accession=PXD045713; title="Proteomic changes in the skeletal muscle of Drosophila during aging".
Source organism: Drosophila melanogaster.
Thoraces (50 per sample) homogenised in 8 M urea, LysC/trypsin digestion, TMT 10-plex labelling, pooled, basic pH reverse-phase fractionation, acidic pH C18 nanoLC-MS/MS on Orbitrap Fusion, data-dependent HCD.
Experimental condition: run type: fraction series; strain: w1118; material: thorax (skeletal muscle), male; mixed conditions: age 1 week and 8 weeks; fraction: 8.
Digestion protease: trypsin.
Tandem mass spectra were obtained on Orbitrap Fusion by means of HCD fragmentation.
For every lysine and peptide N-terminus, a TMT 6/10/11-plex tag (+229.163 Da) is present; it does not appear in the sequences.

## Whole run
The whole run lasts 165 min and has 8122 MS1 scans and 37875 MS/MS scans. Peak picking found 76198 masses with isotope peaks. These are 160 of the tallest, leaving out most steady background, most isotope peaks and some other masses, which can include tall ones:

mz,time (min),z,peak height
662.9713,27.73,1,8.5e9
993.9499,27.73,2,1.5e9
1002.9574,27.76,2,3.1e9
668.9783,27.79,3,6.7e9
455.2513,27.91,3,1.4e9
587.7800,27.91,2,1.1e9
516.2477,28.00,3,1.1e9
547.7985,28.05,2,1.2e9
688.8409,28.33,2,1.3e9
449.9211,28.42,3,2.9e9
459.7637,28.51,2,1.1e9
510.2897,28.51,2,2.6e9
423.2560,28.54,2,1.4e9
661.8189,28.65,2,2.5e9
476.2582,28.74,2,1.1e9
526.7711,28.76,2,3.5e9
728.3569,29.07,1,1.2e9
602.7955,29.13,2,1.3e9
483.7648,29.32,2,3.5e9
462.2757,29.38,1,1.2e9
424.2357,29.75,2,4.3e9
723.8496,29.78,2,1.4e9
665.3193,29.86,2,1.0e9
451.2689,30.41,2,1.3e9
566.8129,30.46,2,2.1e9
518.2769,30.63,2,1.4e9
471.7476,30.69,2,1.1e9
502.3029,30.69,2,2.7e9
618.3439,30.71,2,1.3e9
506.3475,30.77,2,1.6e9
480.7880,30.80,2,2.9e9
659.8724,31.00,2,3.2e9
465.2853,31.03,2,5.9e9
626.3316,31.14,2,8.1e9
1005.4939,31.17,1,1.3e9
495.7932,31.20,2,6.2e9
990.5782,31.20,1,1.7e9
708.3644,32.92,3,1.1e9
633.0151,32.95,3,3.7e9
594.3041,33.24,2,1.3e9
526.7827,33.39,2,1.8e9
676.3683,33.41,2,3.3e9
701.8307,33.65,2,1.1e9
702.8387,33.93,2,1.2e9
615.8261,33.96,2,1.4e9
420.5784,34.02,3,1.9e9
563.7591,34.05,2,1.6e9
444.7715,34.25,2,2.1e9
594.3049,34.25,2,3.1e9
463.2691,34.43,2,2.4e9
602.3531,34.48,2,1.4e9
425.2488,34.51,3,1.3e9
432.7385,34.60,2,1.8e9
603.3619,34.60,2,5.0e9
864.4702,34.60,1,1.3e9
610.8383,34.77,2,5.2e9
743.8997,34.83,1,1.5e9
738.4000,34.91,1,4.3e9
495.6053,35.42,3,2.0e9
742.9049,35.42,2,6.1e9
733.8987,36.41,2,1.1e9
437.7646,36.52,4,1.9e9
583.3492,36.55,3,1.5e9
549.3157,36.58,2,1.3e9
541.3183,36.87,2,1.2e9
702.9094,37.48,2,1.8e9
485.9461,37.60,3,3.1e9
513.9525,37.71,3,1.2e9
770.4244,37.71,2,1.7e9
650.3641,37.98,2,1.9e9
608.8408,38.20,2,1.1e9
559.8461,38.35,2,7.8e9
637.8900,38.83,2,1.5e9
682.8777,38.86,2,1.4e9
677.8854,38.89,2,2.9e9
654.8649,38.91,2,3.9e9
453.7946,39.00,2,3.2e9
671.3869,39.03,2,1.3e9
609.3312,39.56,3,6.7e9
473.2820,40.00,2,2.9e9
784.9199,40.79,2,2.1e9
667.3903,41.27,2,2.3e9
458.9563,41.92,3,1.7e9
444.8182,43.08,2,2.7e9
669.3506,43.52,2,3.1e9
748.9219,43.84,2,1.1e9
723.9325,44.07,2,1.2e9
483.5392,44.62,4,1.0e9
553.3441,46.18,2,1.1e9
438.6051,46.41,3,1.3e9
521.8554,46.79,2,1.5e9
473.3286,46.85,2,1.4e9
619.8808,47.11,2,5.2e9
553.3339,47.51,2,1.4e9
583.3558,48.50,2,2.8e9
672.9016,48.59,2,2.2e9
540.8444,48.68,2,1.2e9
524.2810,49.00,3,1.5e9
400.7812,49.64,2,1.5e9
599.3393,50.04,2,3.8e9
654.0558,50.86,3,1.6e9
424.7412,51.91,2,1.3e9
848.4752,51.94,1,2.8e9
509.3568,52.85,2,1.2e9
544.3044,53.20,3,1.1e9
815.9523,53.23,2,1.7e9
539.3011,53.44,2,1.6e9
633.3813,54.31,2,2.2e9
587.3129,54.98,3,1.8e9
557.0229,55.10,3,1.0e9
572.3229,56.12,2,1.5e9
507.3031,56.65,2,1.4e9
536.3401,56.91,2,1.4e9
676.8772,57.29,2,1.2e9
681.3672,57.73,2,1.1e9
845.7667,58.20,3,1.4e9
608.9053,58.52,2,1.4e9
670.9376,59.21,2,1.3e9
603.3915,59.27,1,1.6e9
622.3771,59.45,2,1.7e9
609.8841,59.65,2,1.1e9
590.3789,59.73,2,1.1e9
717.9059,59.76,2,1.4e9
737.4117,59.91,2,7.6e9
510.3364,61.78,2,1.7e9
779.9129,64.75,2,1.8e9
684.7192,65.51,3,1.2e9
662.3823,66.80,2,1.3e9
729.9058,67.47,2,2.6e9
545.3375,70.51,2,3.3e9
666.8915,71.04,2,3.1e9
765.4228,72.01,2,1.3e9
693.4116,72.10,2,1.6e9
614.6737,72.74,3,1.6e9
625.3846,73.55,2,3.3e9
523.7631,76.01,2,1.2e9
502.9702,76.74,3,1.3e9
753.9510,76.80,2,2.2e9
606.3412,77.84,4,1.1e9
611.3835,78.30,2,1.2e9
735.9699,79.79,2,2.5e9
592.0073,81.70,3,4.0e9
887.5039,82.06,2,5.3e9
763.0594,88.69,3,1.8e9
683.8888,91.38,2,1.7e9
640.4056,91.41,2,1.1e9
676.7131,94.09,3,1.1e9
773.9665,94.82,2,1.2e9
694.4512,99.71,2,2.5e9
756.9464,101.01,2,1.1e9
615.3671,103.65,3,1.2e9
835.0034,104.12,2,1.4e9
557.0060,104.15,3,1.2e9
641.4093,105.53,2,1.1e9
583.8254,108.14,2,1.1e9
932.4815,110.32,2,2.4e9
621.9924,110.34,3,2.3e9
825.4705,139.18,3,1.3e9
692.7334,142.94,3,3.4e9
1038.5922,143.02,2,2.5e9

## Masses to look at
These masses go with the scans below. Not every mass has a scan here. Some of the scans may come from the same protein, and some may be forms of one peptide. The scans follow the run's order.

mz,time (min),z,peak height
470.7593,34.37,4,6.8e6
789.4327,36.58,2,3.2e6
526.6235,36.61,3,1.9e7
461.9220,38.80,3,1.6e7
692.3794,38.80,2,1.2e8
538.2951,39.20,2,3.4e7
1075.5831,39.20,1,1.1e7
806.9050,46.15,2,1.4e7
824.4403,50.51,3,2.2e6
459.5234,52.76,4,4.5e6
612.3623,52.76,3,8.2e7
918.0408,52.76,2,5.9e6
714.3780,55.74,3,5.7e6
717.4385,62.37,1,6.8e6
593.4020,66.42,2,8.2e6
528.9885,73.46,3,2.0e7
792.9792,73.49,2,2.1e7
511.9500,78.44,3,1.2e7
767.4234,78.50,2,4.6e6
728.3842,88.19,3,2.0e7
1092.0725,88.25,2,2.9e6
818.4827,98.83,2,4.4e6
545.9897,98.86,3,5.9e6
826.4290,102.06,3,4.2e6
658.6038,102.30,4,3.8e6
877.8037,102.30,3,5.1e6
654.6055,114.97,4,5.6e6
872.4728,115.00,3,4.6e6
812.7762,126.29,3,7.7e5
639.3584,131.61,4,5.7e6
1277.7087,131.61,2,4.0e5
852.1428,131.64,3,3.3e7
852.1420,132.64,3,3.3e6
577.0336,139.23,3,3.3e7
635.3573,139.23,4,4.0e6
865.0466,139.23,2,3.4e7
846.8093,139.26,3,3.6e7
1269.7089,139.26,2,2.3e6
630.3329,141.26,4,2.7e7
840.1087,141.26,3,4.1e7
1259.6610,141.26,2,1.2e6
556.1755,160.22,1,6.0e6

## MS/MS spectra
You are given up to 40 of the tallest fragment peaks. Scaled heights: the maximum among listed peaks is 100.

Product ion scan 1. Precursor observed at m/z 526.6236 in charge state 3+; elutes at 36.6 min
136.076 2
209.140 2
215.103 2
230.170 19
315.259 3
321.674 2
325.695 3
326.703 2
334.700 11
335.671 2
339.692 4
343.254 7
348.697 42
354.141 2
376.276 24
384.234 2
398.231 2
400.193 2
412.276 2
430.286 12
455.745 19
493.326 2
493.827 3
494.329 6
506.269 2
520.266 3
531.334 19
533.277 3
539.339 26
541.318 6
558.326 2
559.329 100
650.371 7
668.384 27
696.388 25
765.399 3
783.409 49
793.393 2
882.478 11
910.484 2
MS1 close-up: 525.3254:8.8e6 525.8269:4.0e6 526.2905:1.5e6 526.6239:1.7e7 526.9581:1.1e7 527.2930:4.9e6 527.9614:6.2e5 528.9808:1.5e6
Best candidate: ISEHVDEYK
Conf.: confident
Could also be: nothing close
From: Apoptosis inhibitor 5 homolog (cass, Q9V431)
Fragment ions:
Y immonium: 136.076
internal VD: 215.103
cleaved tag: 230.170
a1: 315.259
b4-H2O(2+): 339.692
b1: 343.254
b4(2+): 348.697
internal SEH: 354.141
y1: 376.276
b5(2+): 398.231
b2-H2O: 412.276
b2: 430.286
b6(2+): 455.745
b7(2+): 520.266
a3: 531.334
y2: 539.339
b3-H2O: 541.318
b3: 559.329
y3-H2O: 650.371
y3: 668.384
b4: 696.388
y4-H2O: 765.399
y4: 783.409
y5: 882.478
b6: 910.484

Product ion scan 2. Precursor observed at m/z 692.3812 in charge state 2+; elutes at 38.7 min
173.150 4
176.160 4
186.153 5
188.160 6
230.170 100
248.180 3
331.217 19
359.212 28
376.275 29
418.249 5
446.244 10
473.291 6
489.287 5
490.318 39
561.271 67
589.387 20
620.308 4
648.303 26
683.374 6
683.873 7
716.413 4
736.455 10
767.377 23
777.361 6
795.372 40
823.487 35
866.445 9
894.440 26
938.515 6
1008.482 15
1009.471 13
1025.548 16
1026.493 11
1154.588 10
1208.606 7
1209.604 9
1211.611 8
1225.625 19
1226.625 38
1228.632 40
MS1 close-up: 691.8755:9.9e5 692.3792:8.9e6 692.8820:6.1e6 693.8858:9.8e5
Best candidate: ESDSFVNK
Conf.: confident
Could also be: nothing close
From: SD17909p (Cnx99A, Q86P47)
Fragment ions:
cleaved tag: 230.170
a1: 331.217
b1: 359.212
y1: 376.275
a2: 418.249
b2: 446.244
y2-NH3: 473.291
y2: 490.318
b3: 561.271
y3: 589.387
a4: 620.308
b4: 648.303
precursor-H2O(2+): 683.374
precursor-NH3(2+): 683.873
y4: 736.455
a5: 767.377
b5-H2O: 777.361
b5: 795.372
y5: 823.487
a6: 866.445
b6: 894.440
y6: 938.515
b7: 1008.482
y7: 1025.548

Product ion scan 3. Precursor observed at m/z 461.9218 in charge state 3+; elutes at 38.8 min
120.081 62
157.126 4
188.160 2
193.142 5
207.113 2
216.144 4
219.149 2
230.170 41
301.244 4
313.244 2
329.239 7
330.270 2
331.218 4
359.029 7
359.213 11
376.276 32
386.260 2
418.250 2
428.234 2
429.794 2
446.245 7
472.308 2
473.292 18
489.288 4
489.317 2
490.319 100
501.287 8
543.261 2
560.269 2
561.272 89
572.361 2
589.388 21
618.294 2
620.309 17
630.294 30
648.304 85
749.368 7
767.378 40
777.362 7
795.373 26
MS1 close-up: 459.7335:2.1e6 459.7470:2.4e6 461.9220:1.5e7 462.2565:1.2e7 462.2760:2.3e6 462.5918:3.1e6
The same neutral mass as scan 2, in a different charge state and at about the same time. Recurring here: scan 2's b1, b2, b3, b4, b5, y1, y2 and y3.
Best candidate: ESDSFVNK
Conf.: confident
Could also be: nothing close
From: SD17909p (Cnx99A, Q86P47)
Fragment ions:
F immonium: 120.081
cleaved tag: 230.170
a1: 331.218
b1: 359.213
y1: 376.276
a2: 418.250
b2-H2O: 428.234
b2: 446.245
y2-H2O: 472.308
y2-NH3: 473.292
y2: 490.319
b3-H2O: 543.261
b3: 561.272
y3-NH3: 572.361
y3: 589.388
a4: 620.309
b4-H2O: 630.294
b4: 648.304
a5: 767.378
b5-H2O: 777.362
b5: 795.373

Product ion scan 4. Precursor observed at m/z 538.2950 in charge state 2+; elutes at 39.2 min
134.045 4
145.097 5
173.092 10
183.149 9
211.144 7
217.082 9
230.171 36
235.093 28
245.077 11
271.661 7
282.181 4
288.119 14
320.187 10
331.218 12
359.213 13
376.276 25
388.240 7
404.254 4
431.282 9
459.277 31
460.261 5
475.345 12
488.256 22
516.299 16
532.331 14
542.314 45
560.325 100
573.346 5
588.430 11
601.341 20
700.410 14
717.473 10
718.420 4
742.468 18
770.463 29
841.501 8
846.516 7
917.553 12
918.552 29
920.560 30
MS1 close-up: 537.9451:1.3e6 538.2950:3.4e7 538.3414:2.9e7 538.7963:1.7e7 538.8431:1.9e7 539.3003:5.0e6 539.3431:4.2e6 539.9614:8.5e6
Best candidate: TGATPLATD
Conf.: confident
Could also be: nothing close
From: Vacuolar protein sorting-associated protein 26 (Vps26, Q9W552)
Fragment ions:
y1: 134.045
internal AT-CO: 145.097
internal AT: 173.092
internal PL-CO: 183.149
internal PL: 211.144
y2-H2O: 217.082
cleaved tag: 230.171
y2: 235.093
internal PLA: 282.181
y3-H2O: 288.119
b1: 331.218
b2: 388.240
a3: 431.282
b3: 459.277
a4: 532.331
b4-H2O: 542.314
b4: 560.325
a6: 742.468
b6: 770.463
b7: 841.501

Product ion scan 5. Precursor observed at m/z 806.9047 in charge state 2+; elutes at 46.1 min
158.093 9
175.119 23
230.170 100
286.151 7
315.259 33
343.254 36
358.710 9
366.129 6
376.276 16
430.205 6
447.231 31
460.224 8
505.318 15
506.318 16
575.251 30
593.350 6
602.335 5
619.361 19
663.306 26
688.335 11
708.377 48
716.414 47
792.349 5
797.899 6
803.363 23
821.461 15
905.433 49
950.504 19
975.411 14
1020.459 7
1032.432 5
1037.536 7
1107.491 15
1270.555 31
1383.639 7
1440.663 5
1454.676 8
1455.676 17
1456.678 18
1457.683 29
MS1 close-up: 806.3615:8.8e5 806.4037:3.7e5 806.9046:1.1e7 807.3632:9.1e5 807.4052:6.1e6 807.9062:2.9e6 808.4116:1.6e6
Best candidate: IYSDLESEGSGAR
Conf.: confident
Could also be: nothing close
From: GH08772p (LUBEL, Q86P90)
Fragment ions:
y1-NH3: 158.093
y1: 175.119
cleaved tag: 230.170
y3-NH3: 286.151
a1: 315.259
b1: 343.254
internal YSD: 366.129
y5-NH3: 430.205
y5: 447.231
b2: 506.318
b3: 593.350
y7: 663.306
b4: 708.377
y8: 792.349
precursor-H2O(2+): 797.899
b5: 821.461
y9: 905.433
b6: 950.504
y10: 1020.459
b7: 1037.536
y11: 1107.491
y12: 1270.555

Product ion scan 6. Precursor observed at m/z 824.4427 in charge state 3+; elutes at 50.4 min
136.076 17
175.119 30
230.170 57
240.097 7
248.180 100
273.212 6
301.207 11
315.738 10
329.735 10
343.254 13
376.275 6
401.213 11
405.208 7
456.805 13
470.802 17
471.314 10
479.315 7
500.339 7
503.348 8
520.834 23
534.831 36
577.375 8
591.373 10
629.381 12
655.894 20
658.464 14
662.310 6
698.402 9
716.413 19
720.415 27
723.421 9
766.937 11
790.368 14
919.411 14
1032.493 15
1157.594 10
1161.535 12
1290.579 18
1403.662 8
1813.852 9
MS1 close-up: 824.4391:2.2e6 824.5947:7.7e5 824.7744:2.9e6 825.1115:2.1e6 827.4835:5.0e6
Best candidate: AKPGQQIEELEQQETER
Conf.: confident
Could also be: nothing close
From: No long nerve cord, isoform C (nolo, Q0E8N3)
Fragment ions:
y1: 175.119
cleaved tag: 230.170
a1: 273.212
b1: 301.207
b2(2+): 329.735
y3: 405.208
b5(2+): 470.802
b6(2+): 534.831
b7(2+): 591.373
b8(2+): 655.894
b2: 658.464
y5: 662.310
b9(2+): 720.415
y6: 790.368
y7: 919.411
y8: 1032.493
y9: 1161.535
y10: 1290.579
y11: 1403.662
y15: 1813.852

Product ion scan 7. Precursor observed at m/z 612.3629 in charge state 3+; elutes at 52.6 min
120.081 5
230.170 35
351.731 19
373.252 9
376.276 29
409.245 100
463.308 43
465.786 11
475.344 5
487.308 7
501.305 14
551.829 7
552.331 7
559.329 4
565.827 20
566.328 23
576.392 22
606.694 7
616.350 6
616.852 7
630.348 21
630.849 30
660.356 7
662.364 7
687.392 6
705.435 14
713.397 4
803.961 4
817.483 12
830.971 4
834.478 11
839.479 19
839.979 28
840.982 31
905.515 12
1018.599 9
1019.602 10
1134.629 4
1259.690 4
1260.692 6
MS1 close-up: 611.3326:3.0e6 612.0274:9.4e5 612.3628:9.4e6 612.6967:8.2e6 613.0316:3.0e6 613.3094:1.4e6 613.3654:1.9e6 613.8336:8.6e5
Best candidate: KDDIAEEISK
Conf.: confident
Could also be: nothing close
From: SD17909p (Cnx99A, Q86P47)
Fragment ions:
cleaved tag: 230.170
b2(2+): 351.731
y1: 376.276
b3(2+): 409.245
y2: 463.308
b4(2+): 465.786
b5(2+): 501.305
b6(2+): 565.827
b6(2+) M+1: 566.328
y3: 576.392
b7(2+): 630.348
b7(2+) M+1: 630.849
y4: 705.435
b3: 817.483
y5: 834.478
y6: 905.515
y7: 1018.599
y7 M+1: 1019.602
b7: 1259.690
b7 M+1: 1260.692

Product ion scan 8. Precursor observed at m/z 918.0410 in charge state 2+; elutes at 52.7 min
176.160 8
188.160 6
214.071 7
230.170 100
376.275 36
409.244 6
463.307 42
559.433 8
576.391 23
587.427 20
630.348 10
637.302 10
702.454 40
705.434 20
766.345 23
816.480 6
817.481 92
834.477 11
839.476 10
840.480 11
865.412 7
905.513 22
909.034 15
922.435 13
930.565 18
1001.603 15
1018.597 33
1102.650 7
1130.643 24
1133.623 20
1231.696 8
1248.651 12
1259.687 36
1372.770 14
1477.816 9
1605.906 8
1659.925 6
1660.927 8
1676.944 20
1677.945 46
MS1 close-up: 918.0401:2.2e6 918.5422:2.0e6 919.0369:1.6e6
The same neutral mass as scan 7, at another charge and at about the same time. Recurring here: scan 7's b7(2+), y1, y2, y3, y4, y5, y6 and y7.
Best candidate: KDDIAEEISK
Conf.: confident
Could also be: nothing close
From: SD17909p (Cnx99A, Q86P47)
Fragment ions:
cleaved tag: 230.170
y1: 376.275
y2: 463.307
a1: 559.433
y3: 576.391
b1: 587.427
b7(2+): 630.348
b2: 702.454
y4: 705.434
b3: 817.481
y5: 834.477
y6: 905.513
precursor-H2O(2+): 909.034
b4: 930.565
b5: 1001.603
y7: 1018.597
a6: 1102.650
b6: 1130.643
y8: 1133.623
a7: 1231.696
y9: 1248.651
b7: 1259.687
b8: 1372.770

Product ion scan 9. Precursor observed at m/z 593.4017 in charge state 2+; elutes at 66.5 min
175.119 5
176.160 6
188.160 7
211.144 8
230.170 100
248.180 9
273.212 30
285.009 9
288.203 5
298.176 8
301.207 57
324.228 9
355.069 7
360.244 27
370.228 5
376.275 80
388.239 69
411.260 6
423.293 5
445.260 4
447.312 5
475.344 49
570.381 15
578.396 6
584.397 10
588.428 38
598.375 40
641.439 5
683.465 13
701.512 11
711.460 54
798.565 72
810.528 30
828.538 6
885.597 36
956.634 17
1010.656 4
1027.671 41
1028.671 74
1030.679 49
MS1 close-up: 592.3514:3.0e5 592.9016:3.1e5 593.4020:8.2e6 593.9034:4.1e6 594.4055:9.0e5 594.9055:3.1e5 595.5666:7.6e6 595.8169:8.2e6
Best candidate: ASPLLVK
Conf.: confident
Could also be: nothing close
From: Bloated, isoform D (blo, B7YZT7)
Fragment ions:
internal PL: 211.144
cleaved tag: 230.170
a1: 273.212
internal SPL: 298.176
b1: 301.207
internal PLL: 324.228
a2: 360.244
b2-H2O: 370.228
y1: 376.275
b2: 388.239
internal SPLL: 411.260
internal PLLV: 423.293
y2: 475.344
a4: 570.381
precursor-H2O(2+): 584.397
y3: 588.428
b4: 598.375
a5: 683.465
y4: 701.512
b5: 711.460
y5: 798.565
b6: 810.528
y6: 885.597

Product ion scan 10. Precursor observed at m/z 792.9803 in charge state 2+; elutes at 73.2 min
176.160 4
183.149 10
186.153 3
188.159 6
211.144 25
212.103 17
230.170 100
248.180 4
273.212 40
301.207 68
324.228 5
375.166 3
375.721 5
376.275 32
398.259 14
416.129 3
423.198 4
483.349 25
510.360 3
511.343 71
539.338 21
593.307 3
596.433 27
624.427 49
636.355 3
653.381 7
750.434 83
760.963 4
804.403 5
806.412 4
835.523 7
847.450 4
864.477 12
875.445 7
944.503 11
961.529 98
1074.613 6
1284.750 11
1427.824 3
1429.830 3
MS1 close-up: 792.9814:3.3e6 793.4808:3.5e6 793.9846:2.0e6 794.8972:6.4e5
Best candidate: APLIPNPNYK
Conf.: confident
Could also be: nothing close
From: SD17909p (Cnx99A, Q86P47)
Fragment ions:
internal PL-CO: 183.149
internal PL: 211.144
internal PN: 212.103
cleaved tag: 230.170
a1: 273.212
b1: 301.207
internal PLI: 324.228
internal PNY: 375.166
y1: 376.275
b2: 398.259
internal PNPN: 423.198
a3: 483.349
b3: 511.343
y2: 539.338
a4: 596.433
b4: 624.427
y3-NH3: 636.355
y3: 653.381
y4: 750.434
b6: 835.523
y5-NH3: 847.450
y5: 864.477
y6-NH3: 944.503
y6: 961.529
y7: 1074.613
y9: 1284.750

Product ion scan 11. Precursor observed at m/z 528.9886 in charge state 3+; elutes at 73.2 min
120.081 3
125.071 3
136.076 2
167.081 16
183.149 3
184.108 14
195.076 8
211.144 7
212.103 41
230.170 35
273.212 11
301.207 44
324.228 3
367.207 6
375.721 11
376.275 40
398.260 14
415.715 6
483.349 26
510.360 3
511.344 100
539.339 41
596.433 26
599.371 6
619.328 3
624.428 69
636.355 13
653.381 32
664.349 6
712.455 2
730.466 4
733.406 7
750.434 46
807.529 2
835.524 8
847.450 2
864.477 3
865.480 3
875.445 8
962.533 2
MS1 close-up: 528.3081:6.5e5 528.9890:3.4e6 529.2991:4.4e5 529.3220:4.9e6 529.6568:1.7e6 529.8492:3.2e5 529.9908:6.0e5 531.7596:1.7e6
Same neutral mass as scan 10, in a different charge state and at about the same time. Shared peaks include that scan's b3, b4, b6, y1, y2, y3, y4 and y5.
Best candidate: APLIPNPNYK
Conf.: confident
Could also be: nothing close
From: SD17909p (Cnx99A, Q86P47)
Fragment ions:
Y immonium: 136.076
internal PL-CO: 183.149
internal PN-CO: 184.108
internal PL: 211.144
internal PN: 212.103
cleaved tag: 230.170
a1: 273.212
b1: 301.207
internal PLI: 324.228
y4-NH3(2+): 367.207
y4(2+): 375.721
y1: 376.275
b2: 398.260
a3: 483.349
b3: 511.344
y2: 539.339
a4: 596.433
b4: 624.428
y3-NH3: 636.355
y3: 653.381
y4-NH3: 733.406
y4: 750.434
a6: 807.529
b6: 835.524
y5-NH3: 847.450
y5: 864.477
y5 M+1: 865.480

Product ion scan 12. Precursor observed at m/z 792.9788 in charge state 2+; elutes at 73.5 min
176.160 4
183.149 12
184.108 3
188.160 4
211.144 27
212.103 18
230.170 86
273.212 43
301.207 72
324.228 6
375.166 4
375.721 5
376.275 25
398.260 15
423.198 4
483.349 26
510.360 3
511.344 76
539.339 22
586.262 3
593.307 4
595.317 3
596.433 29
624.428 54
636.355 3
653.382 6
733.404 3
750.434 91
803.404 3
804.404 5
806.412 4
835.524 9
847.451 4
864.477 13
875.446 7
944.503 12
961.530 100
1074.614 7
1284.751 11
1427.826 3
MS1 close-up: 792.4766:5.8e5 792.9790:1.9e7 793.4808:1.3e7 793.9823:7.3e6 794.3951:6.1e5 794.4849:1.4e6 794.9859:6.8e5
Same neutral mass as scan 11, at another charge and at about the same time. Shared peaks include scan 11's b3, b4, b6, y1, y2, y3, y4 and y5.
Best candidate: APLIPNPNYK
Conf.: confident
Could also be: nothing close
From: SD17909p (Cnx99A, Q86P47)
Fragment ions:
internal PL-CO: 183.149
internal PN-CO: 184.108
internal PL: 211.144
internal PN: 212.103
cleaved tag: 230.170
a1: 273.212
b1: 301.207
internal PLI: 324.228
internal PNY: 375.166
y1: 376.275
b2: 398.260
internal PNPN: 423.198
a3: 483.349
b3: 511.344
y2: 539.339
internal PNPNY: 586.262
a4: 596.433
b4: 624.428
y3-NH3: 636.355
y3: 653.382
y4-NH3: 733.404
y4: 750.434
b6: 835.524
y5-NH3: 847.451
y5: 864.477
y6-NH3: 944.503
y6: 961.530
y7: 1074.614
y9: 1284.751

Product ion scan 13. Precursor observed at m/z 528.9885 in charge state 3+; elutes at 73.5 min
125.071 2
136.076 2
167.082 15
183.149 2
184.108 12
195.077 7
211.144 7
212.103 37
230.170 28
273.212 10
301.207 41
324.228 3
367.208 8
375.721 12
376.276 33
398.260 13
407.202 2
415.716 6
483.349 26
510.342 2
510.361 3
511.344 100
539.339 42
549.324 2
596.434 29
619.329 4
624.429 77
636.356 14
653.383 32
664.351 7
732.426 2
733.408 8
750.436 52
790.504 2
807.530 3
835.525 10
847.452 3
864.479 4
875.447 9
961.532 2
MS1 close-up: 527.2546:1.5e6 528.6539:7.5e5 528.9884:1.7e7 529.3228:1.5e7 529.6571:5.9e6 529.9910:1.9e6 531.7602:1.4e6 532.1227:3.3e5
Same precursor as scan 11 and at about the same time. Recurring here: that scan's b4, b6, y1, y2, y3, y4, y4(2+) and y5.
Best candidate: APLIPNPNYK
Conf.: confident
Could also be: nothing close
From: SD17909p (Cnx99A, Q86P47)
Fragment ions:
Y immonium: 136.076
internal PL-CO: 183.149
internal PN-CO: 184.108
internal PL: 211.144
internal PN: 212.103
cleaved tag: 230.170
a1: 273.212
b1: 301.207
internal PLI: 324.228
y4-NH3(2+): 367.208
y4(2+): 375.721
y1: 376.276
b2: 398.260
a3: 483.349
b3: 511.344
y2: 539.339
a4: 596.434
b4: 624.429
y3-NH3: 636.356
y3: 653.383
y4-H2O: 732.426
y4-NH3: 733.408
y4: 750.436
a6: 807.530
b6: 835.525
y5-NH3: 847.452
y5: 864.479
y6: 961.532

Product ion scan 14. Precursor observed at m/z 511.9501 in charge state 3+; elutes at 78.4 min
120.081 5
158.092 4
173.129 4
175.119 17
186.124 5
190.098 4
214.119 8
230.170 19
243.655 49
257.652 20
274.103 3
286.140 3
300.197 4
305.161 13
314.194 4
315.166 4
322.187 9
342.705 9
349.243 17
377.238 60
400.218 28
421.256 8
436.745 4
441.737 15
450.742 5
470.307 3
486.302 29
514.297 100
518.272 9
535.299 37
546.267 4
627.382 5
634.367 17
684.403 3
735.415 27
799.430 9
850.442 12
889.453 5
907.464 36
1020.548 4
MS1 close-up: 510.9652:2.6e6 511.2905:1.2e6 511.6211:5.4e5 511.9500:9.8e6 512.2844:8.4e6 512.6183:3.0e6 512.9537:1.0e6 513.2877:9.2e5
Best candidate: FHLGDTVNVFR
Conf.: confident
Could also be: nothing close
From: DNA damage-binding protein 1 (pic, Q9XYZ5)
Fragment ions:
F immonium: 120.081
y1-NH3: 158.092
y1: 175.119
internal VN-CO: 186.124
internal VN: 214.119
cleaved tag: 230.170
b2(2+): 257.652
internal GDT: 274.103
internal LGD: 286.140
y2-NH3: 305.161
b3(2+): 314.194
internal TVN: 315.166
y2: 322.187
b4(2+): 342.705
a1: 349.243
b1: 377.238
b5(2+): 400.218
y3: 421.256
b6-H2O(2+): 441.737
b6(2+): 450.742
a2: 486.302
b2: 514.297
y4-NH3: 518.272
y4: 535.299
b3: 627.382
y5: 634.367
b4: 684.403
y6: 735.415
b5: 799.430
y7: 850.442
y8-H2O: 889.453
y8: 907.464
y9: 1020.548

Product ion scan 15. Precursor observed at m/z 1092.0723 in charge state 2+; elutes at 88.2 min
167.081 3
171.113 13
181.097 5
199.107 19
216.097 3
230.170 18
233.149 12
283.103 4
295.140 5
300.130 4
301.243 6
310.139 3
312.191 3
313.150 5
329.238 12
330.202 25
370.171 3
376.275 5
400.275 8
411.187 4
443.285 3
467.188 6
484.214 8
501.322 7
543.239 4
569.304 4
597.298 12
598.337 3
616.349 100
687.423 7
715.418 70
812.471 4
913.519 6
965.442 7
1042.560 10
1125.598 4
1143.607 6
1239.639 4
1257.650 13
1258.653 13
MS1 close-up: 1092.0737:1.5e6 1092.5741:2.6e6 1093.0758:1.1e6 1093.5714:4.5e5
Best candidate: VATDVPTETNPSQGNLPTL
Conf.: confident
Could also be: nothing close
From: Accessory gland-specific peptide 26Aa (Acp26Aa, P10333)
Fragment ions:
internal PT-CO: 171.113
internal PT-H2O: 181.097
internal PT: 199.107
internal TN: 216.097
cleaved tag: 230.170
y2: 233.149
internal TNP-H2O: 295.140
internal QGN: 300.130
a1: 301.243
y3-H2O: 312.191
internal TNP: 313.150
b1: 329.238
y3: 330.202
internal PSQG: 370.171
b2: 400.275
y4: 443.285
internal PSQGN: 484.214
b3: 501.322
internal PTETN: 543.239
internal PSQGNL: 597.298
b4-H2O: 598.337
b4: 616.349
a5: 687.423
b5: 715.418
b6: 812.471
b7: 913.519
b8: 1042.560
b9-H2O: 1125.598
b9: 1143.607
b10-H2O: 1239.639
b10: 1257.650
b10 M+1: 1258.653

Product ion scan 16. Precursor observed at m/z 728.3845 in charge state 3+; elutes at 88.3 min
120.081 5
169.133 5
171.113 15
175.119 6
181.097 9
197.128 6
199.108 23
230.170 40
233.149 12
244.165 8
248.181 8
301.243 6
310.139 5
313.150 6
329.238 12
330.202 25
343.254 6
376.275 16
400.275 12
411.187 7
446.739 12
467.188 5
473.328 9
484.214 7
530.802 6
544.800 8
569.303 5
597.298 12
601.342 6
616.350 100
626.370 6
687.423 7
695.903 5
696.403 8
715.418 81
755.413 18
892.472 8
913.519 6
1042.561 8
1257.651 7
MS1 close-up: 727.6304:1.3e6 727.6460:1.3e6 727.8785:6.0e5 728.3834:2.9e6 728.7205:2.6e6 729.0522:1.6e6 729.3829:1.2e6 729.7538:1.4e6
Same neutral mass as scan 15, at another charge and at about the same time. The peaks in common include that scan's b2, b4, b5, b7, b8, b10, y2 and y3.
Best candidate: VATDVPTETNPSQGNLPTL
Conf.: confident
Could also be: nothing close
From: Accessory gland-specific peptide 26Aa (Acp26Aa, P10333)
Fragment ions:
internal VP-CO: 169.133
internal PT-CO: 171.113
internal PT-H2O: 181.097
internal VP: 197.128
internal PT: 199.108
cleaved tag: 230.170
y2: 233.149
a1: 301.243
internal TNP: 313.150
b1: 329.238
y3: 330.202
b2: 400.275
a3: 473.328
internal PSQGN: 484.214
internal PSQGNL: 597.298
b4: 616.350
a5: 687.423
b5: 715.418
b7: 913.519
b8: 1042.561
b10: 1257.651

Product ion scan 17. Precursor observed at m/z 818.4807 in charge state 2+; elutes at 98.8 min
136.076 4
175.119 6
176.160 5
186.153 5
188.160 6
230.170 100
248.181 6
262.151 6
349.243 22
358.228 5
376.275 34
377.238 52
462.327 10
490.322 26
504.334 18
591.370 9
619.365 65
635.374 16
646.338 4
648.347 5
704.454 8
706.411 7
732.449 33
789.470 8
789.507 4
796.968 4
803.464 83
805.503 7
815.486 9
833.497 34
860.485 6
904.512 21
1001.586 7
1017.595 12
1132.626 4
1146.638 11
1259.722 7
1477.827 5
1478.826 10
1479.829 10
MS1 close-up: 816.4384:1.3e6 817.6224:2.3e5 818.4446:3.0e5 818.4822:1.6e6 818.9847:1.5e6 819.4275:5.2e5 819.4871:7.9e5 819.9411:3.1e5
Best candidate: FIELTPAMQK
Conf.: confident
Could also be: nothing close
From: COP9 signalosome complex subunit 7 (CSN7, Q9V4S8)
Fragment ions:
cleaved tag: 230.170
a1: 349.243
y1: 376.275
b1: 377.238
a2: 462.327
b2: 490.322
y2: 504.334
a3: 591.370
b3: 619.365
y3: 635.374
a4: 704.454
y4: 706.411
b4: 732.449
y5: 803.464
a5: 805.503
b5-H2O: 815.486
b5: 833.497
y6: 904.512
b7: 1001.586
y7: 1017.595
b8: 1132.626
y8: 1146.638
y9: 1259.722

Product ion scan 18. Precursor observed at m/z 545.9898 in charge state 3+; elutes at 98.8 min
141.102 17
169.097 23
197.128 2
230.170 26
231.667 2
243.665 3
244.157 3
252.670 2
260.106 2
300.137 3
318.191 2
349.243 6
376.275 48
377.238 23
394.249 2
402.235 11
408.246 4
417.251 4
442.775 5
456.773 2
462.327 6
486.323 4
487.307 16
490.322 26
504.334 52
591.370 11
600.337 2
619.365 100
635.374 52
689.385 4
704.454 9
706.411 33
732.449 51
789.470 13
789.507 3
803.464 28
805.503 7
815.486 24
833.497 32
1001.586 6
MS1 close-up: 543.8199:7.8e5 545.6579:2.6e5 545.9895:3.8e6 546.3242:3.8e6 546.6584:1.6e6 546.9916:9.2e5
The same neutral mass as scan 17, in a different charge state and at about the same time. Recurring here: scan 17's b4, b5, b7, y1, y2, y3, y4 and y5.
Best candidate: FIELTPAMQK
Conf.: confident
Could also be: nothing close
From: COP9 signalosome complex subunit 7 (CSN7, Q9V4S8)
Fragment ions:
internal PA-CO: 141.102
internal PA: 169.097
cleaved tag: 230.170
y2-NH3(2+): 244.157
y2(2+): 252.670
internal MQ: 260.106
internal PAM: 300.137
y3(2+): 318.191
a1: 349.243
y1: 376.275
b1: 377.238
y5(2+): 402.235
a2: 462.327
y2-H2O: 486.323
y2-NH3: 487.307
b2: 490.322
y2: 504.334
a3: 591.370
b3: 619.365
y3: 635.374
y4-NH3: 689.385
a4: 704.454
y4: 706.411
b4: 732.449
y5: 803.464
a5: 805.503
b5-H2O: 815.486
b5: 833.497
b7: 1001.586

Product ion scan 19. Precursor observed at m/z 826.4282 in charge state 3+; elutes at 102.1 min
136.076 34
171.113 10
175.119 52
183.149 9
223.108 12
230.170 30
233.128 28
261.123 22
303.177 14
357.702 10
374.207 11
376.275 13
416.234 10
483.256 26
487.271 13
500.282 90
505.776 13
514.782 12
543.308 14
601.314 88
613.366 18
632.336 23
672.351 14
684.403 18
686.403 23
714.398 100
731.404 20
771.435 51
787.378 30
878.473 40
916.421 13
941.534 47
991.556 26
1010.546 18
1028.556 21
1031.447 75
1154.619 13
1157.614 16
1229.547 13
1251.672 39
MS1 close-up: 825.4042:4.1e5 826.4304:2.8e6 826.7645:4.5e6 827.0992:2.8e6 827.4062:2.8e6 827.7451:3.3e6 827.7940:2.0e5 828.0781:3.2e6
Best candidate: GEANLLNSYESEGISAIPLDR
Conf.: confident
Could also be: nothing close
From: E2 ubiquitin-conjugating enzyme (morgue, Q9Y165)
Fragment ions:
Y immonium: 136.076
internal GI: 171.113
y1: 175.119
cleaved tag: 230.170
b2: 416.234
y4-NH3: 483.256
b3: 487.271
y4: 500.282
b4: 601.314
y5: 613.366
y6: 684.403
a5: 686.403
b5: 714.398
y7: 771.435
b8-H2O: 1010.546
b8: 1028.556
y11: 1157.614

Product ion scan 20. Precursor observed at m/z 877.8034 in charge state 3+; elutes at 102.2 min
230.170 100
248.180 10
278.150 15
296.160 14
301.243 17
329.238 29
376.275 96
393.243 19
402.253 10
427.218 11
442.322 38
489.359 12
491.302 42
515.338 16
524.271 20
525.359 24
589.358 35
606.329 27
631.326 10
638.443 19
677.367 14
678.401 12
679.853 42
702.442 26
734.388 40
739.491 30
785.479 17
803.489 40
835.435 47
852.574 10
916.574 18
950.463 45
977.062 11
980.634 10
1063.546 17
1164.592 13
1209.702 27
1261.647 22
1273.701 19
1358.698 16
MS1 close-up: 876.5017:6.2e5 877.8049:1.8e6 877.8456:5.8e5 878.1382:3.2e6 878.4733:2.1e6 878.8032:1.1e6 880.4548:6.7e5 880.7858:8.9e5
Best candidate: VLM(ox)LTLQNDPPTLDTGADDK
Conf.: confident
Could also be: nothing close
From: non-specific serine/threonine protein kinase (fray, A0A126GUV7)
Fragment ions:
cleaved tag: 230.170
internal PPT-H2O: 278.150
internal PPT: 296.160
a1: 301.243
b1: 329.238
y1: 376.275
internal PTLD: 427.218
b2: 442.322
y2: 491.302
internal PPTLD: 524.271
b3-CH4SO: 525.359
b3: 589.358
y3: 606.329
y10(2+): 631.326
b4-CH4SO: 638.443
y4: 677.367
y11(2+): 679.853
b4: 702.442
y5: 734.388
b5-CH4SO: 739.491
b5-H2O: 785.479
b5: 803.489
y6: 835.435
b6-CH4SO: 852.574
b6: 916.574
y7: 950.463
b7-CH4SO: 980.634
y8: 1063.546
y9: 1164.592
b9-CH4SO: 1209.702
y10: 1261.647
b9: 1273.701
y11: 1358.698

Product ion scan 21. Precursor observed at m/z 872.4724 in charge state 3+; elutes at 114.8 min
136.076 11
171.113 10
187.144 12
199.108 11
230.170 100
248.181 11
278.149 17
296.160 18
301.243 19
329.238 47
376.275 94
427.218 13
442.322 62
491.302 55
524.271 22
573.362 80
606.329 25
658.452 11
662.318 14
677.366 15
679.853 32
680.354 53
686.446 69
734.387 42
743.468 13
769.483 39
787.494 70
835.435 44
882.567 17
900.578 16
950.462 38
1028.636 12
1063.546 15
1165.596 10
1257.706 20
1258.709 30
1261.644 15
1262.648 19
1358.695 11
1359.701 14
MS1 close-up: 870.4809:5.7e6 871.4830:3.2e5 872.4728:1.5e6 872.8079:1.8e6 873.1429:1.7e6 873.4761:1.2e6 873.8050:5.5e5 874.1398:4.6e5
Compared with scan 20, the neutral mass is about 15.99 Da lighter. Shared peaks include that scan's y4, y5, y6, y7, y8, y10, y11 and y11(2+). Moved by the same mass: that scan's b3 to 573.362, b4 to 686.446, b5 to 787.494, b6 to 900.578, b9 to 1257.706.
Best candidate: VLMLTLQNDPPTLDTGADDK
Conf.: confident
Could also be: nothing close
From: non-specific serine/threonine protein kinase (fray, A0A126GUV7)
Fragment ions:
internal PT-CO: 171.113
internal PT: 199.108
cleaved tag: 230.170
internal PPT-H2O: 278.149
internal PPT: 296.160
a1: 301.243
b1: 329.238
y1: 376.275
internal PTLD: 427.218
b2: 442.322
y2: 491.302
internal PPTLD: 524.271
b3: 573.362
y3: 606.329
a4: 658.452
y4: 677.366
y11(2+): 679.853
y11(2+) M+1: 680.354
b4: 686.446
y5: 734.387
b5-H2O: 769.483
b5: 787.494
y6: 835.435
b6-H2O: 882.567
b6: 900.578
y7: 950.462
b7: 1028.636
y8: 1063.546
b9: 1257.706
b9 M+1: 1258.709
y10: 1261.644
y10 M+1: 1262.648
y11: 1358.695
y11 M+1: 1359.701

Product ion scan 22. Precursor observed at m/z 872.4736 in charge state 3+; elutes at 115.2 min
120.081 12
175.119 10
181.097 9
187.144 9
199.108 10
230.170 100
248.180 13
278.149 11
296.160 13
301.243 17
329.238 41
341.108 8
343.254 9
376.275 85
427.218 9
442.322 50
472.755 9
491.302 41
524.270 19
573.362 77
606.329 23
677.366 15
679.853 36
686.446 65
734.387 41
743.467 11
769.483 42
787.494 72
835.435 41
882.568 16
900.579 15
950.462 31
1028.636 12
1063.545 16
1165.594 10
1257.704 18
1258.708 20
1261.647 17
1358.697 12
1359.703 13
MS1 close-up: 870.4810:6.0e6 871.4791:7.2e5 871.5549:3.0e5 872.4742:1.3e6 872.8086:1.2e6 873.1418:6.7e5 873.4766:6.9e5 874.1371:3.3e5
Same precursor as scan 21 and at about the same time. Recurring here: scan 21's y4, y5, y6, y7, y8, y10, y11 and y11(2+).
Best candidate: VLMLTLQNDPPTLDTGADDK
Conf.: confident
Could also be: nothing close
From: non-specific serine/threonine protein kinase (fray, A0A126GUV7)
Fragment ions:
internal PT-H2O: 181.097
internal PT: 199.108
cleaved tag: 230.170
internal PPT-H2O: 278.149
internal PPT: 296.160
a1: 301.243
b1: 329.238
y1: 376.275
internal PTLD: 427.218
b2: 442.322
y2: 491.302
internal PPTLD: 524.270
b3: 573.362
y3: 606.329
y4: 677.366
y11(2+): 679.853
b4: 686.446
y5: 734.387
b5-H2O: 769.483
b5: 787.494
y6: 835.435
b6-H2O: 882.568
b6: 900.579
y7: 950.462
b7: 1028.636
y8: 1063.545
b9: 1257.704
b9 M+1: 1258.708
y10: 1261.647
y11: 1358.697
y11 M+1: 1359.703

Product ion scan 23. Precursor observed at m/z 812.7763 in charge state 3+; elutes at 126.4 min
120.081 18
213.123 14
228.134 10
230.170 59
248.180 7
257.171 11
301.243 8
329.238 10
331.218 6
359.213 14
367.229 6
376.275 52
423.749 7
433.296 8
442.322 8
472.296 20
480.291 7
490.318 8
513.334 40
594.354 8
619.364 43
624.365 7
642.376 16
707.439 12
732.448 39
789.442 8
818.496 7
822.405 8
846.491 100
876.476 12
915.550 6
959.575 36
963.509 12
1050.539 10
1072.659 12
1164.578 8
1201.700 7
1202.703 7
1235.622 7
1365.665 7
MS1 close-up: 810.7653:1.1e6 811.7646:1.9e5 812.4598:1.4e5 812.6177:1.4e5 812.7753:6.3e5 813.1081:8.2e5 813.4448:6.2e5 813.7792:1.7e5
Best candidate: EIFLNILEANSSSFEHK
Conf.: confident
Could also be: nothing close
From: LD29171p (Sec71, Q9VJW1)
Fragment ions:
F immonium: 120.081
internal LN: 228.134
cleaved tag: 230.170
y2(2+): 257.171
a1: 331.218
b1: 359.213
y1: 376.275
b2: 472.296
y2: 513.334
b3: 619.364
y3-H2O: 624.365
y3: 642.376
b4: 732.448
y4: 789.442
a5: 818.496
b5: 846.491
y5: 876.476
b6: 959.575
y6: 963.509
y7: 1050.539
b7: 1072.659
y8: 1164.578
b8: 1201.700
b8 M+1: 1202.703
y9: 1235.622

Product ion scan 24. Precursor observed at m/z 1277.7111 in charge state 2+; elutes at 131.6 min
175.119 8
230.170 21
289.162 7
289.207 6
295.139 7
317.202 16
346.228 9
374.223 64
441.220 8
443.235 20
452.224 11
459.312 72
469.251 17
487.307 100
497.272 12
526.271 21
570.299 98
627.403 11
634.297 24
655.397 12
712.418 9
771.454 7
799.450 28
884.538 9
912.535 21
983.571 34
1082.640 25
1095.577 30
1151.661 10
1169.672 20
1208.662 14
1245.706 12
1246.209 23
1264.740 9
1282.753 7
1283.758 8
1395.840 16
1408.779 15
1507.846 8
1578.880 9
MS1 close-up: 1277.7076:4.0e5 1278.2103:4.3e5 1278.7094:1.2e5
Best candidate: SGLPAGSLAVSILPVTLDTPM(ox)NR
Conf.: confident
Could also be: nothing close
From: Dihydropteridine reductase (Dhpr, Q9VSU6)
Fragment ions:
y1: 175.119
cleaved tag: 230.170
y2: 289.162
a1: 289.207
b1: 317.202
a2: 346.228
b2: 374.223
a3: 459.312
y4-CH4SO: 469.251
b3: 487.307
internal PAGSLA: 497.272
y5-CH4SO: 570.299
a5: 627.403
y5: 634.297
b5: 655.397
b6: 712.418
a7: 771.454
b7: 799.450
a8: 884.538
b8: 912.535
b9: 983.571
b10: 1082.640
y10-CH4SO: 1095.577
b11-H2O: 1151.661
b11: 1169.672
y11-CH4SO: 1208.662
precursor-CH4SO(2+): 1245.706
precursor-CH4SO(2+) M+1: 1246.209
b12-H2O: 1264.740
b12: 1282.753
b12 M+1: 1283.758
b13: 1395.840
y13-CH4SO: 1408.779
y14-CH4SO: 1507.846
y15-CH4SO: 1578.880

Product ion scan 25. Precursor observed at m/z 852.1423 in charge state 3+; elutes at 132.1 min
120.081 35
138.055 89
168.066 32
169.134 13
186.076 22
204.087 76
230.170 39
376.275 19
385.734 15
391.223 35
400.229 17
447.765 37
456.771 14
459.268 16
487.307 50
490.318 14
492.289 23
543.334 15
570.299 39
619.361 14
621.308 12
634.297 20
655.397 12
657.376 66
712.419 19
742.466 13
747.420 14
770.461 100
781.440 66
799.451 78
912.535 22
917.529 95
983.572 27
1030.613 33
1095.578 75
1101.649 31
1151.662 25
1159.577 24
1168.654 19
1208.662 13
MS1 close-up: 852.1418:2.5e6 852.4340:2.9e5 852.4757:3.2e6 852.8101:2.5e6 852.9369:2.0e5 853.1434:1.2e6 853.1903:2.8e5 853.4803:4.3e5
Same neutral mass as scan 24, at another charge and at about the same time. Recurring here: scan 24's b3, b5, b6, b7, b8, b9 and y5.
Best candidate: SGLPAGSLAVSILPVTLDTPM(ox)NR
Conf.: probable
Could also be: nothing close
From: Dihydropteridine reductase (Dhpr, Q9VSU6)
Fragment ions:
cleaved tag: 230.170
b3: 487.307
y5-CH4SO: 570.299
y5: 634.297
b5: 655.397
b6: 712.419
b7-H2O: 781.440
b7: 799.451
b8: 912.535
b9: 983.572
y10-CH4SO: 1095.578
b11-H2O: 1151.662
y10: 1159.577
y11-CH4SO: 1208.662

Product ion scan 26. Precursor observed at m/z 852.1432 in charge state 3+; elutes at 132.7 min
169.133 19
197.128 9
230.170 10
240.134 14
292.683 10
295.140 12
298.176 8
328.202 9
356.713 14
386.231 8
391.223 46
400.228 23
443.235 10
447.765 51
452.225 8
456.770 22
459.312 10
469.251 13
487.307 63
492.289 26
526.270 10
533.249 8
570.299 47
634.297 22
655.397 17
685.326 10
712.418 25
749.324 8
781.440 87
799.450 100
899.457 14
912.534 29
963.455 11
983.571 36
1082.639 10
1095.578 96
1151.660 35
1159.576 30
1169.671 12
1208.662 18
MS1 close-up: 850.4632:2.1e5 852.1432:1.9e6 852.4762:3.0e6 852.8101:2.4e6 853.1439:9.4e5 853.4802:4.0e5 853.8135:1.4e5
Same neutral mass as scan 24, at another charge. Recurring here: scan 24's b5, b6, b7, b8, b9, b10, b11 and y5.
Best candidate: SGLPAGSLAVSILPVTLDTPM(ox)NR
Conf.: confident
Could also be: nothing close
From: Dihydropteridine reductase (Dhpr, Q9VSU6)
Fragment ions:
internal PV-CO: 169.133
internal PV: 197.128
cleaved tag: 230.170
internal PVT: 298.176
a3: 459.312
y4-CH4SO: 469.251
b3: 487.307
y4: 533.249
y5-CH4SO: 570.299
y5: 634.297
b5: 655.397
y6-CH4SO: 685.326
b6: 712.418
y6: 749.324
b7-H2O: 781.440
b7: 799.450
y8-CH4SO: 899.457
b8: 912.534
y8: 963.455
b9: 983.571
b10: 1082.639
y10-CH4SO: 1095.578
b11-H2O: 1151.660
y10: 1159.576
b11: 1169.671
y11-CH4SO: 1208.662

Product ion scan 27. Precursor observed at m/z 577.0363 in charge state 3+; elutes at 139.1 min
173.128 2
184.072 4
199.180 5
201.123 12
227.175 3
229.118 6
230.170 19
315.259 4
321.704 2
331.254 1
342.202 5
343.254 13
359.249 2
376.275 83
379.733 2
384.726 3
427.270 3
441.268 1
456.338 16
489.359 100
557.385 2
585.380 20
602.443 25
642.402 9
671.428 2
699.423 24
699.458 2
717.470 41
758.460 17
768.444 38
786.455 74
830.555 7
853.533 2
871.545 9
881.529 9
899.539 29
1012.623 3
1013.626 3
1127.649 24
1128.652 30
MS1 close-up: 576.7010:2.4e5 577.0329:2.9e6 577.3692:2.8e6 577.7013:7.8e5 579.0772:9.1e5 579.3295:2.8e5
Best candidate: LLEGGSLLDIIK
Conf.: confident
Could also be: nothing close
From: non-specific serine/threonine protein kinase (fray, A0A126GUV7)
Fragment ions:
internal SL-CO: 173.128
internal LL-CO: 199.180
internal SL: 201.123
internal LL: 227.175
internal LD: 229.118
cleaved tag: 230.170
a1: 315.259
internal LLD: 342.202
b1: 343.254
y1-NH3: 359.249
y1: 376.275
b2: 456.338
y2: 489.359
a3: 557.385
b3: 585.380
y3: 602.443
b4: 642.402
a5: 671.428
b5: 699.423
y4-H2O: 699.458
y4: 717.470
a6: 758.460
b6-H2O: 768.444
b6: 786.455
y5: 830.555
a7: 871.545
b7-H2O: 881.529
b7: 899.539
b8: 1012.623
b8 M+1: 1013.626
b9: 1127.649
b9 M+1: 1128.652

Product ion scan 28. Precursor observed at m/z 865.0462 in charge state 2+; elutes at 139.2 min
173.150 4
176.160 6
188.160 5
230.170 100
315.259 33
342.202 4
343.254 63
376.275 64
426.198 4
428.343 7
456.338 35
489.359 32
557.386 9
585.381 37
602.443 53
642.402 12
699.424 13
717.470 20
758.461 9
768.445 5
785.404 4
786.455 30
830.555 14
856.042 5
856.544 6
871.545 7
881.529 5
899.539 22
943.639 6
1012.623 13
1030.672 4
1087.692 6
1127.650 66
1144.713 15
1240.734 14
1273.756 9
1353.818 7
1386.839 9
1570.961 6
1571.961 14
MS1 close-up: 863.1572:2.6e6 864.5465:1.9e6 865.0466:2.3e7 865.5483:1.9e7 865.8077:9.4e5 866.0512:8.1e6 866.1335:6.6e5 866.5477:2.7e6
Same neutral mass as scan 27, at another charge and at about the same time. Recurring here: scan 27's b7, b8, b9, y1, y2, y3, y4 and y5.
Best candidate: LLEGGSLLDIIK
Conf.: confident
Could also be: nothing close
From: non-specific serine/threonine protein kinase (fray, A0A126GUV7)
Fragment ions:
cleaved tag: 230.170
a1: 315.259
internal LLD: 342.202
b1: 343.254
y1: 376.275
a2: 428.343
b2: 456.338
y2: 489.359
a3: 557.386
b3: 585.381
y3: 602.443
b4: 642.402
b5: 699.424
y4: 717.470
a6: 758.461
b6-H2O: 768.445
b6: 786.455
y5: 830.555
precursor-H2O(2+): 856.042
precursor-H2O(2+) M+1: 856.544
a7: 871.545
b7-H2O: 881.529
b7: 899.539
y6: 943.639
b8: 1012.623
y7: 1030.672
y8: 1087.692
b9: 1127.650
y9: 1144.713
b10: 1240.734
y10: 1273.756
b11: 1353.818
y11: 1386.839

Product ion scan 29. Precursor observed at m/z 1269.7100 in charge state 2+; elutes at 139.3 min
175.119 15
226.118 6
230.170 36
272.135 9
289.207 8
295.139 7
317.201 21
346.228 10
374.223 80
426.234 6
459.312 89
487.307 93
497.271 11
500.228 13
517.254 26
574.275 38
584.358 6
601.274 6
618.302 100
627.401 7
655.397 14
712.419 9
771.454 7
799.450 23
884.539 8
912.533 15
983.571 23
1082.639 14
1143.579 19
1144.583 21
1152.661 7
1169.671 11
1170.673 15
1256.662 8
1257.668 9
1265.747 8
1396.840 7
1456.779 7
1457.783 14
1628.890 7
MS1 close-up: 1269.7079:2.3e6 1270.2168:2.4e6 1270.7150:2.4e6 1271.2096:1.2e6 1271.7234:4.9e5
Relative to scan 25, the neutral mass is about 16.00 Da lighter. The peaks in common include that scan's b3, b5, b6, b7, b8 and b9. Shifted by that mass: scan 25's y5 to 618.302, y10 to 1143.579.
Best candidate: SGLPAGSLAVSILPVTLDTPMNR
Conf.: confident
Could also be: nothing close
From: Dihydropteridine reductase (Dhpr, Q9VSU6)
Fragment ions:
y1: 175.119
internal PAG: 226.118
cleaved tag: 230.170
y2-NH3: 272.135
a1: 289.207
b1: 317.201
a2: 346.228
b2: 374.223
internal PAGSL: 426.234
a3: 459.312
b3: 487.307
internal PAGSLA: 497.271
y4-NH3: 500.228
y4: 517.254
b4: 584.358
y5-NH3: 601.274
y5: 618.302
a5: 627.401
b5: 655.397
b6: 712.419
a7: 771.454
b7: 799.450
a8: 884.539
b8: 912.533
b9: 983.571
b10: 1082.639
y10: 1143.579
y10 M+1: 1144.583
b11: 1169.671
b11 M+1: 1170.673
y11: 1256.662
y11 M+1: 1257.668
y13: 1456.779

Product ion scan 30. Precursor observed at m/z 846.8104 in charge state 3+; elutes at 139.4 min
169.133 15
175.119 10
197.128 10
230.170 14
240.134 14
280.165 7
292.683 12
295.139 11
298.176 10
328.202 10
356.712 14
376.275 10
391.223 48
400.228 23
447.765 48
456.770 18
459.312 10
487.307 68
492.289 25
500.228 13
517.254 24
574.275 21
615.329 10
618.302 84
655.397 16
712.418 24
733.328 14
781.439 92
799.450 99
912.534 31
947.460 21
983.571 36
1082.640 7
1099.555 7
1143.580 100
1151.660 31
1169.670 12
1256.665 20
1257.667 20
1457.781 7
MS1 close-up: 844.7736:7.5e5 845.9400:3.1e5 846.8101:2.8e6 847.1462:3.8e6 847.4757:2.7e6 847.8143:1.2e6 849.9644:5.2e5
Same neutral mass as scan 29, at another charge and at about the same time. The peaks in common include scan 29's b9, b10, b11, y1, y4, y5, y10 and y11.
Best candidate: SGLPAGSLAVSILPVTLDTPMNR
Conf.: confident
Could also be: nothing close
From: Dihydropteridine reductase (Dhpr, Q9VSU6)
Fragment ions:
internal PV-CO: 169.133
y1: 175.119
internal PV: 197.128
cleaved tag: 230.170
internal PVT-H2O: 280.165
internal PVT: 298.176
a3: 459.312
b3: 487.307
y4-NH3: 500.228
y4: 517.254
y5: 618.302
b5: 655.397
b6: 712.418
y6: 733.328
b7-H2O: 781.439
b7: 799.450
b8: 912.534
y8: 947.460
b9: 983.571
b10: 1082.640
y10: 1143.580
b11-H2O: 1151.660
b11: 1169.670
y11: 1256.665
y11 M+1: 1257.667

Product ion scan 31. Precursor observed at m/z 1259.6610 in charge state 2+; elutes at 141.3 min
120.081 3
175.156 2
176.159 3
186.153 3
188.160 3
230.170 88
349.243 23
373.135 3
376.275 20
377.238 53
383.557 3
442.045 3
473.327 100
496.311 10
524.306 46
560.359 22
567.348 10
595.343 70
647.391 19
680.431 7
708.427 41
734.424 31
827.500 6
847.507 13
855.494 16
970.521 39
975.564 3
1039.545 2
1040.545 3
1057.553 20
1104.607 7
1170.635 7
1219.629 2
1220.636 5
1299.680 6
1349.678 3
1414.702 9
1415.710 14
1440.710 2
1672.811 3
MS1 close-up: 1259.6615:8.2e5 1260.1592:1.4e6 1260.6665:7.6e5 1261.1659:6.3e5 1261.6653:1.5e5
Best candidate: FFALFDSLEDEQISSSPK
Conf.: confident
Could also be: nothing close
From: alpha-glucosidase (CD98hc, A0A0B4KGE4)
Fragment ions:
F immonium: 120.081
cleaved tag: 230.170
a1: 349.243
internal DEQ: 373.135
y1: 376.275
b1: 377.238
y2: 473.327
a2: 496.311
b2: 524.306
y3: 560.359
a3: 567.348
b3: 595.343
y4: 647.391
a4: 680.431
b4: 708.427
y5: 734.424
a5: 827.500
y6: 847.507
b5: 855.494
b6: 970.521
y7: 975.564
b7-H2O: 1039.545
b7: 1057.553
y8: 1104.607
b8: 1170.635
y9: 1219.629
b9: 1299.680
b10: 1414.702
b10 M+1: 1415.710

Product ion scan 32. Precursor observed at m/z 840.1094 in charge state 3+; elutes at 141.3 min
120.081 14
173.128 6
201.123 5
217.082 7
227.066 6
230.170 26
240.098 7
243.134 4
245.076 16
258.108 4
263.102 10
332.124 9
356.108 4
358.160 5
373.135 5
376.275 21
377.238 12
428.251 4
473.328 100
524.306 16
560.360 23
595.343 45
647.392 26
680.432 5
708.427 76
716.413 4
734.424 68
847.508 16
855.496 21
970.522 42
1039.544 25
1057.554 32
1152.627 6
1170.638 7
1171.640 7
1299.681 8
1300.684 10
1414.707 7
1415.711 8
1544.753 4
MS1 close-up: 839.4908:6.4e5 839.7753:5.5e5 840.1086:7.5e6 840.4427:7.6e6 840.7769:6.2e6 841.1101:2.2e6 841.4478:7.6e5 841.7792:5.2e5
Same neutral mass as scan 31, at another charge and at about the same time. Shared peaks include scan 31's b9, b10, y1, y2, y3, y4, y5 and y6.
Best candidate: FFALFDSLEDEQISSSPK
Conf.: confident
Could also be: nothing close
From: alpha-glucosidase (CD98hc, A0A0B4KGE4)
Fragment ions:
F immonium: 120.081
internal SL-CO: 173.128
internal SL: 201.123
internal ED-CO: 217.082
internal ED-H2O: 227.066
cleaved tag: 230.170
internal EQ-H2O: 240.098
internal LE: 243.134
internal ED: 245.076
internal EQ: 258.108
internal FD: 263.102
internal LED: 358.160
internal DEQ: 373.135
y1: 376.275
b1: 377.238
y2: 473.328
b2: 524.306
y3: 560.360
b3: 595.343
y4: 647.392
a4: 680.432
b4: 708.427
y5-H2O: 716.413
y5: 734.424
y6: 847.508
b5: 855.496
b6: 970.522
b7-H2O: 1039.544
b7: 1057.554
b8-H2O: 1152.627
b8: 1170.638
b8 M+1: 1171.640
b9: 1299.681
b9 M+1: 1300.684
b10: 1414.707
b10 M+1: 1415.711

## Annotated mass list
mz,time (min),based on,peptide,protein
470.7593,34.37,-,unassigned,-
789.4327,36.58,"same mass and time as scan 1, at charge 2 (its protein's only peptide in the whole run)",ISEHVDEYK,cass (rests on one peptide)
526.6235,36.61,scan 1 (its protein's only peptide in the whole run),ISEHVDEYK,cass (rests on one peptide)
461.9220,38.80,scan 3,ESDSFVNK,Cnx99A
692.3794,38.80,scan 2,ESDSFVNK,Cnx99A
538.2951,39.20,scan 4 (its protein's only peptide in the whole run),TGATPLATD,Vps26 (rests on one peptide)
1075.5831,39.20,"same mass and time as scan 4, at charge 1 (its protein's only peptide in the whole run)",TGATPLATD,Vps26 (rests on one peptide)
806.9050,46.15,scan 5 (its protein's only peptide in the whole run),IYSDLESEGSGAR,LUBEL (rests on one peptide)
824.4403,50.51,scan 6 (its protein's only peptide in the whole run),AKPGQQIEELEQQETER,nolo (rests on one peptide)
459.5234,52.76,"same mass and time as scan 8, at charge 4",KDDIAEEISK,Cnx99A
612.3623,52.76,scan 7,KDDIAEEISK,Cnx99A
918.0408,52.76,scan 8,KDDIAEEISK,Cnx99A
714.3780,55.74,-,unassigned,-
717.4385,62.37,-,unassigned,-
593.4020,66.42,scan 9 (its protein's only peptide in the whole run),ASPLLVK,blo (rests on one peptide)
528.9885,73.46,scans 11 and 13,APLIPNPNYK,Cnx99A
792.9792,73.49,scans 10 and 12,APLIPNPNYK,Cnx99A
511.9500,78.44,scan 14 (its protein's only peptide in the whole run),FHLGDTVNVFR,pic (rests on one peptide)
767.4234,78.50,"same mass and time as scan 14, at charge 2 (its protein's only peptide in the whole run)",FHLGDTVNVFR,pic (rests on one peptide)
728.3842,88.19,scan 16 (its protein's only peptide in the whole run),VATDVPTETNPSQGNLPTL,Acp26Aa (rests on one peptide)
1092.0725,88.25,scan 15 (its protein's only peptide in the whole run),VATDVPTETNPSQGNLPTL,Acp26Aa (rests on one peptide)
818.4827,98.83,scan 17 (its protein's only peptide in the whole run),FIELTPAMQK,CSN7 (rests on one peptide)
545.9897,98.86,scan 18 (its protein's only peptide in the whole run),FIELTPAMQK,CSN7 (rests on one peptide)
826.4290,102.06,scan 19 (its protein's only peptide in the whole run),GEANLLNSYESEGISAIPLDR,morgue (rests on one peptide)
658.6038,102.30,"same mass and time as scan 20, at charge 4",VLM(ox)LTLQNDPPTLDTGADDK,fray
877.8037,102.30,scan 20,VLM(ox)LTLQNDPPTLDTGADDK,fray
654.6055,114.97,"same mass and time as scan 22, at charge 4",VLMLTLQNDPPTLDTGADDK,fray
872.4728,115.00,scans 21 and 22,VLMLTLQNDPPTLDTGADDK,fray
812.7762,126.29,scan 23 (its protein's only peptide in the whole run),EIFLNILEANSSSFEHK,Sec71 (rests on one peptide)
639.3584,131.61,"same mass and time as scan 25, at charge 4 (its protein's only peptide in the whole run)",SGLPAGSLAVSILPVTLDTPM(ox)NR,Dhpr (rests on one peptide)
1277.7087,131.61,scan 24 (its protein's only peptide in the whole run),SGLPAGSLAVSILPVTLDTPM(ox)NR,Dhpr (rests on one peptide)
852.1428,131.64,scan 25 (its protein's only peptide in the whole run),SGLPAGSLAVSILPVTLDTPM(ox)NR,Dhpr (rests on one peptide)
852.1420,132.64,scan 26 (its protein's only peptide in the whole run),SGLPAGSLAVSILPVTLDTPM(ox)NR,Dhpr (rests on one peptide)
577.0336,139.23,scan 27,LLEGGSLLDIIK,fray
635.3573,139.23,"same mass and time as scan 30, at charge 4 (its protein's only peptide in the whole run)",SGLPAGSLAVSILPVTLDTPMNR,Dhpr (rests on one peptide)
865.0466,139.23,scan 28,LLEGGSLLDIIK,fray
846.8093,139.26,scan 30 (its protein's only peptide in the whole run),SGLPAGSLAVSILPVTLDTPMNR,Dhpr (rests on one peptide)
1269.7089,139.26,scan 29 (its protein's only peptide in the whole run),SGLPAGSLAVSILPVTLDTPMNR,Dhpr (rests on one peptide)
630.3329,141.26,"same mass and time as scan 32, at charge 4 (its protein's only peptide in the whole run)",FFALFDSLEDEQISSSPK,CD98hc (rests on one peptide)
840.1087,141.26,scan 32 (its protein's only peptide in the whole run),FFALFDSLEDEQISSSPK,CD98hc (rests on one peptide)
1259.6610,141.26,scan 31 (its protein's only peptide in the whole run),FFALFDSLEDEQISSSPK,CD98hc (rests on one peptide)
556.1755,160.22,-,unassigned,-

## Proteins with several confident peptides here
- Scans 2, 3, 7, 8, 10, 11, 12 and 13: 3 peptides of SD17909p (Cnx99A, Q86P47). These scans cover residues 167-176, 450-459 and 544-551 of its 677 residues.
- Scans 20, 21, 22, 27 and 28: 2 peptides of non-specific serine/threonine protein kinase (fray, A0A126GUV7). These scans cover residues 270-281 and 411-430 of its 707 residues.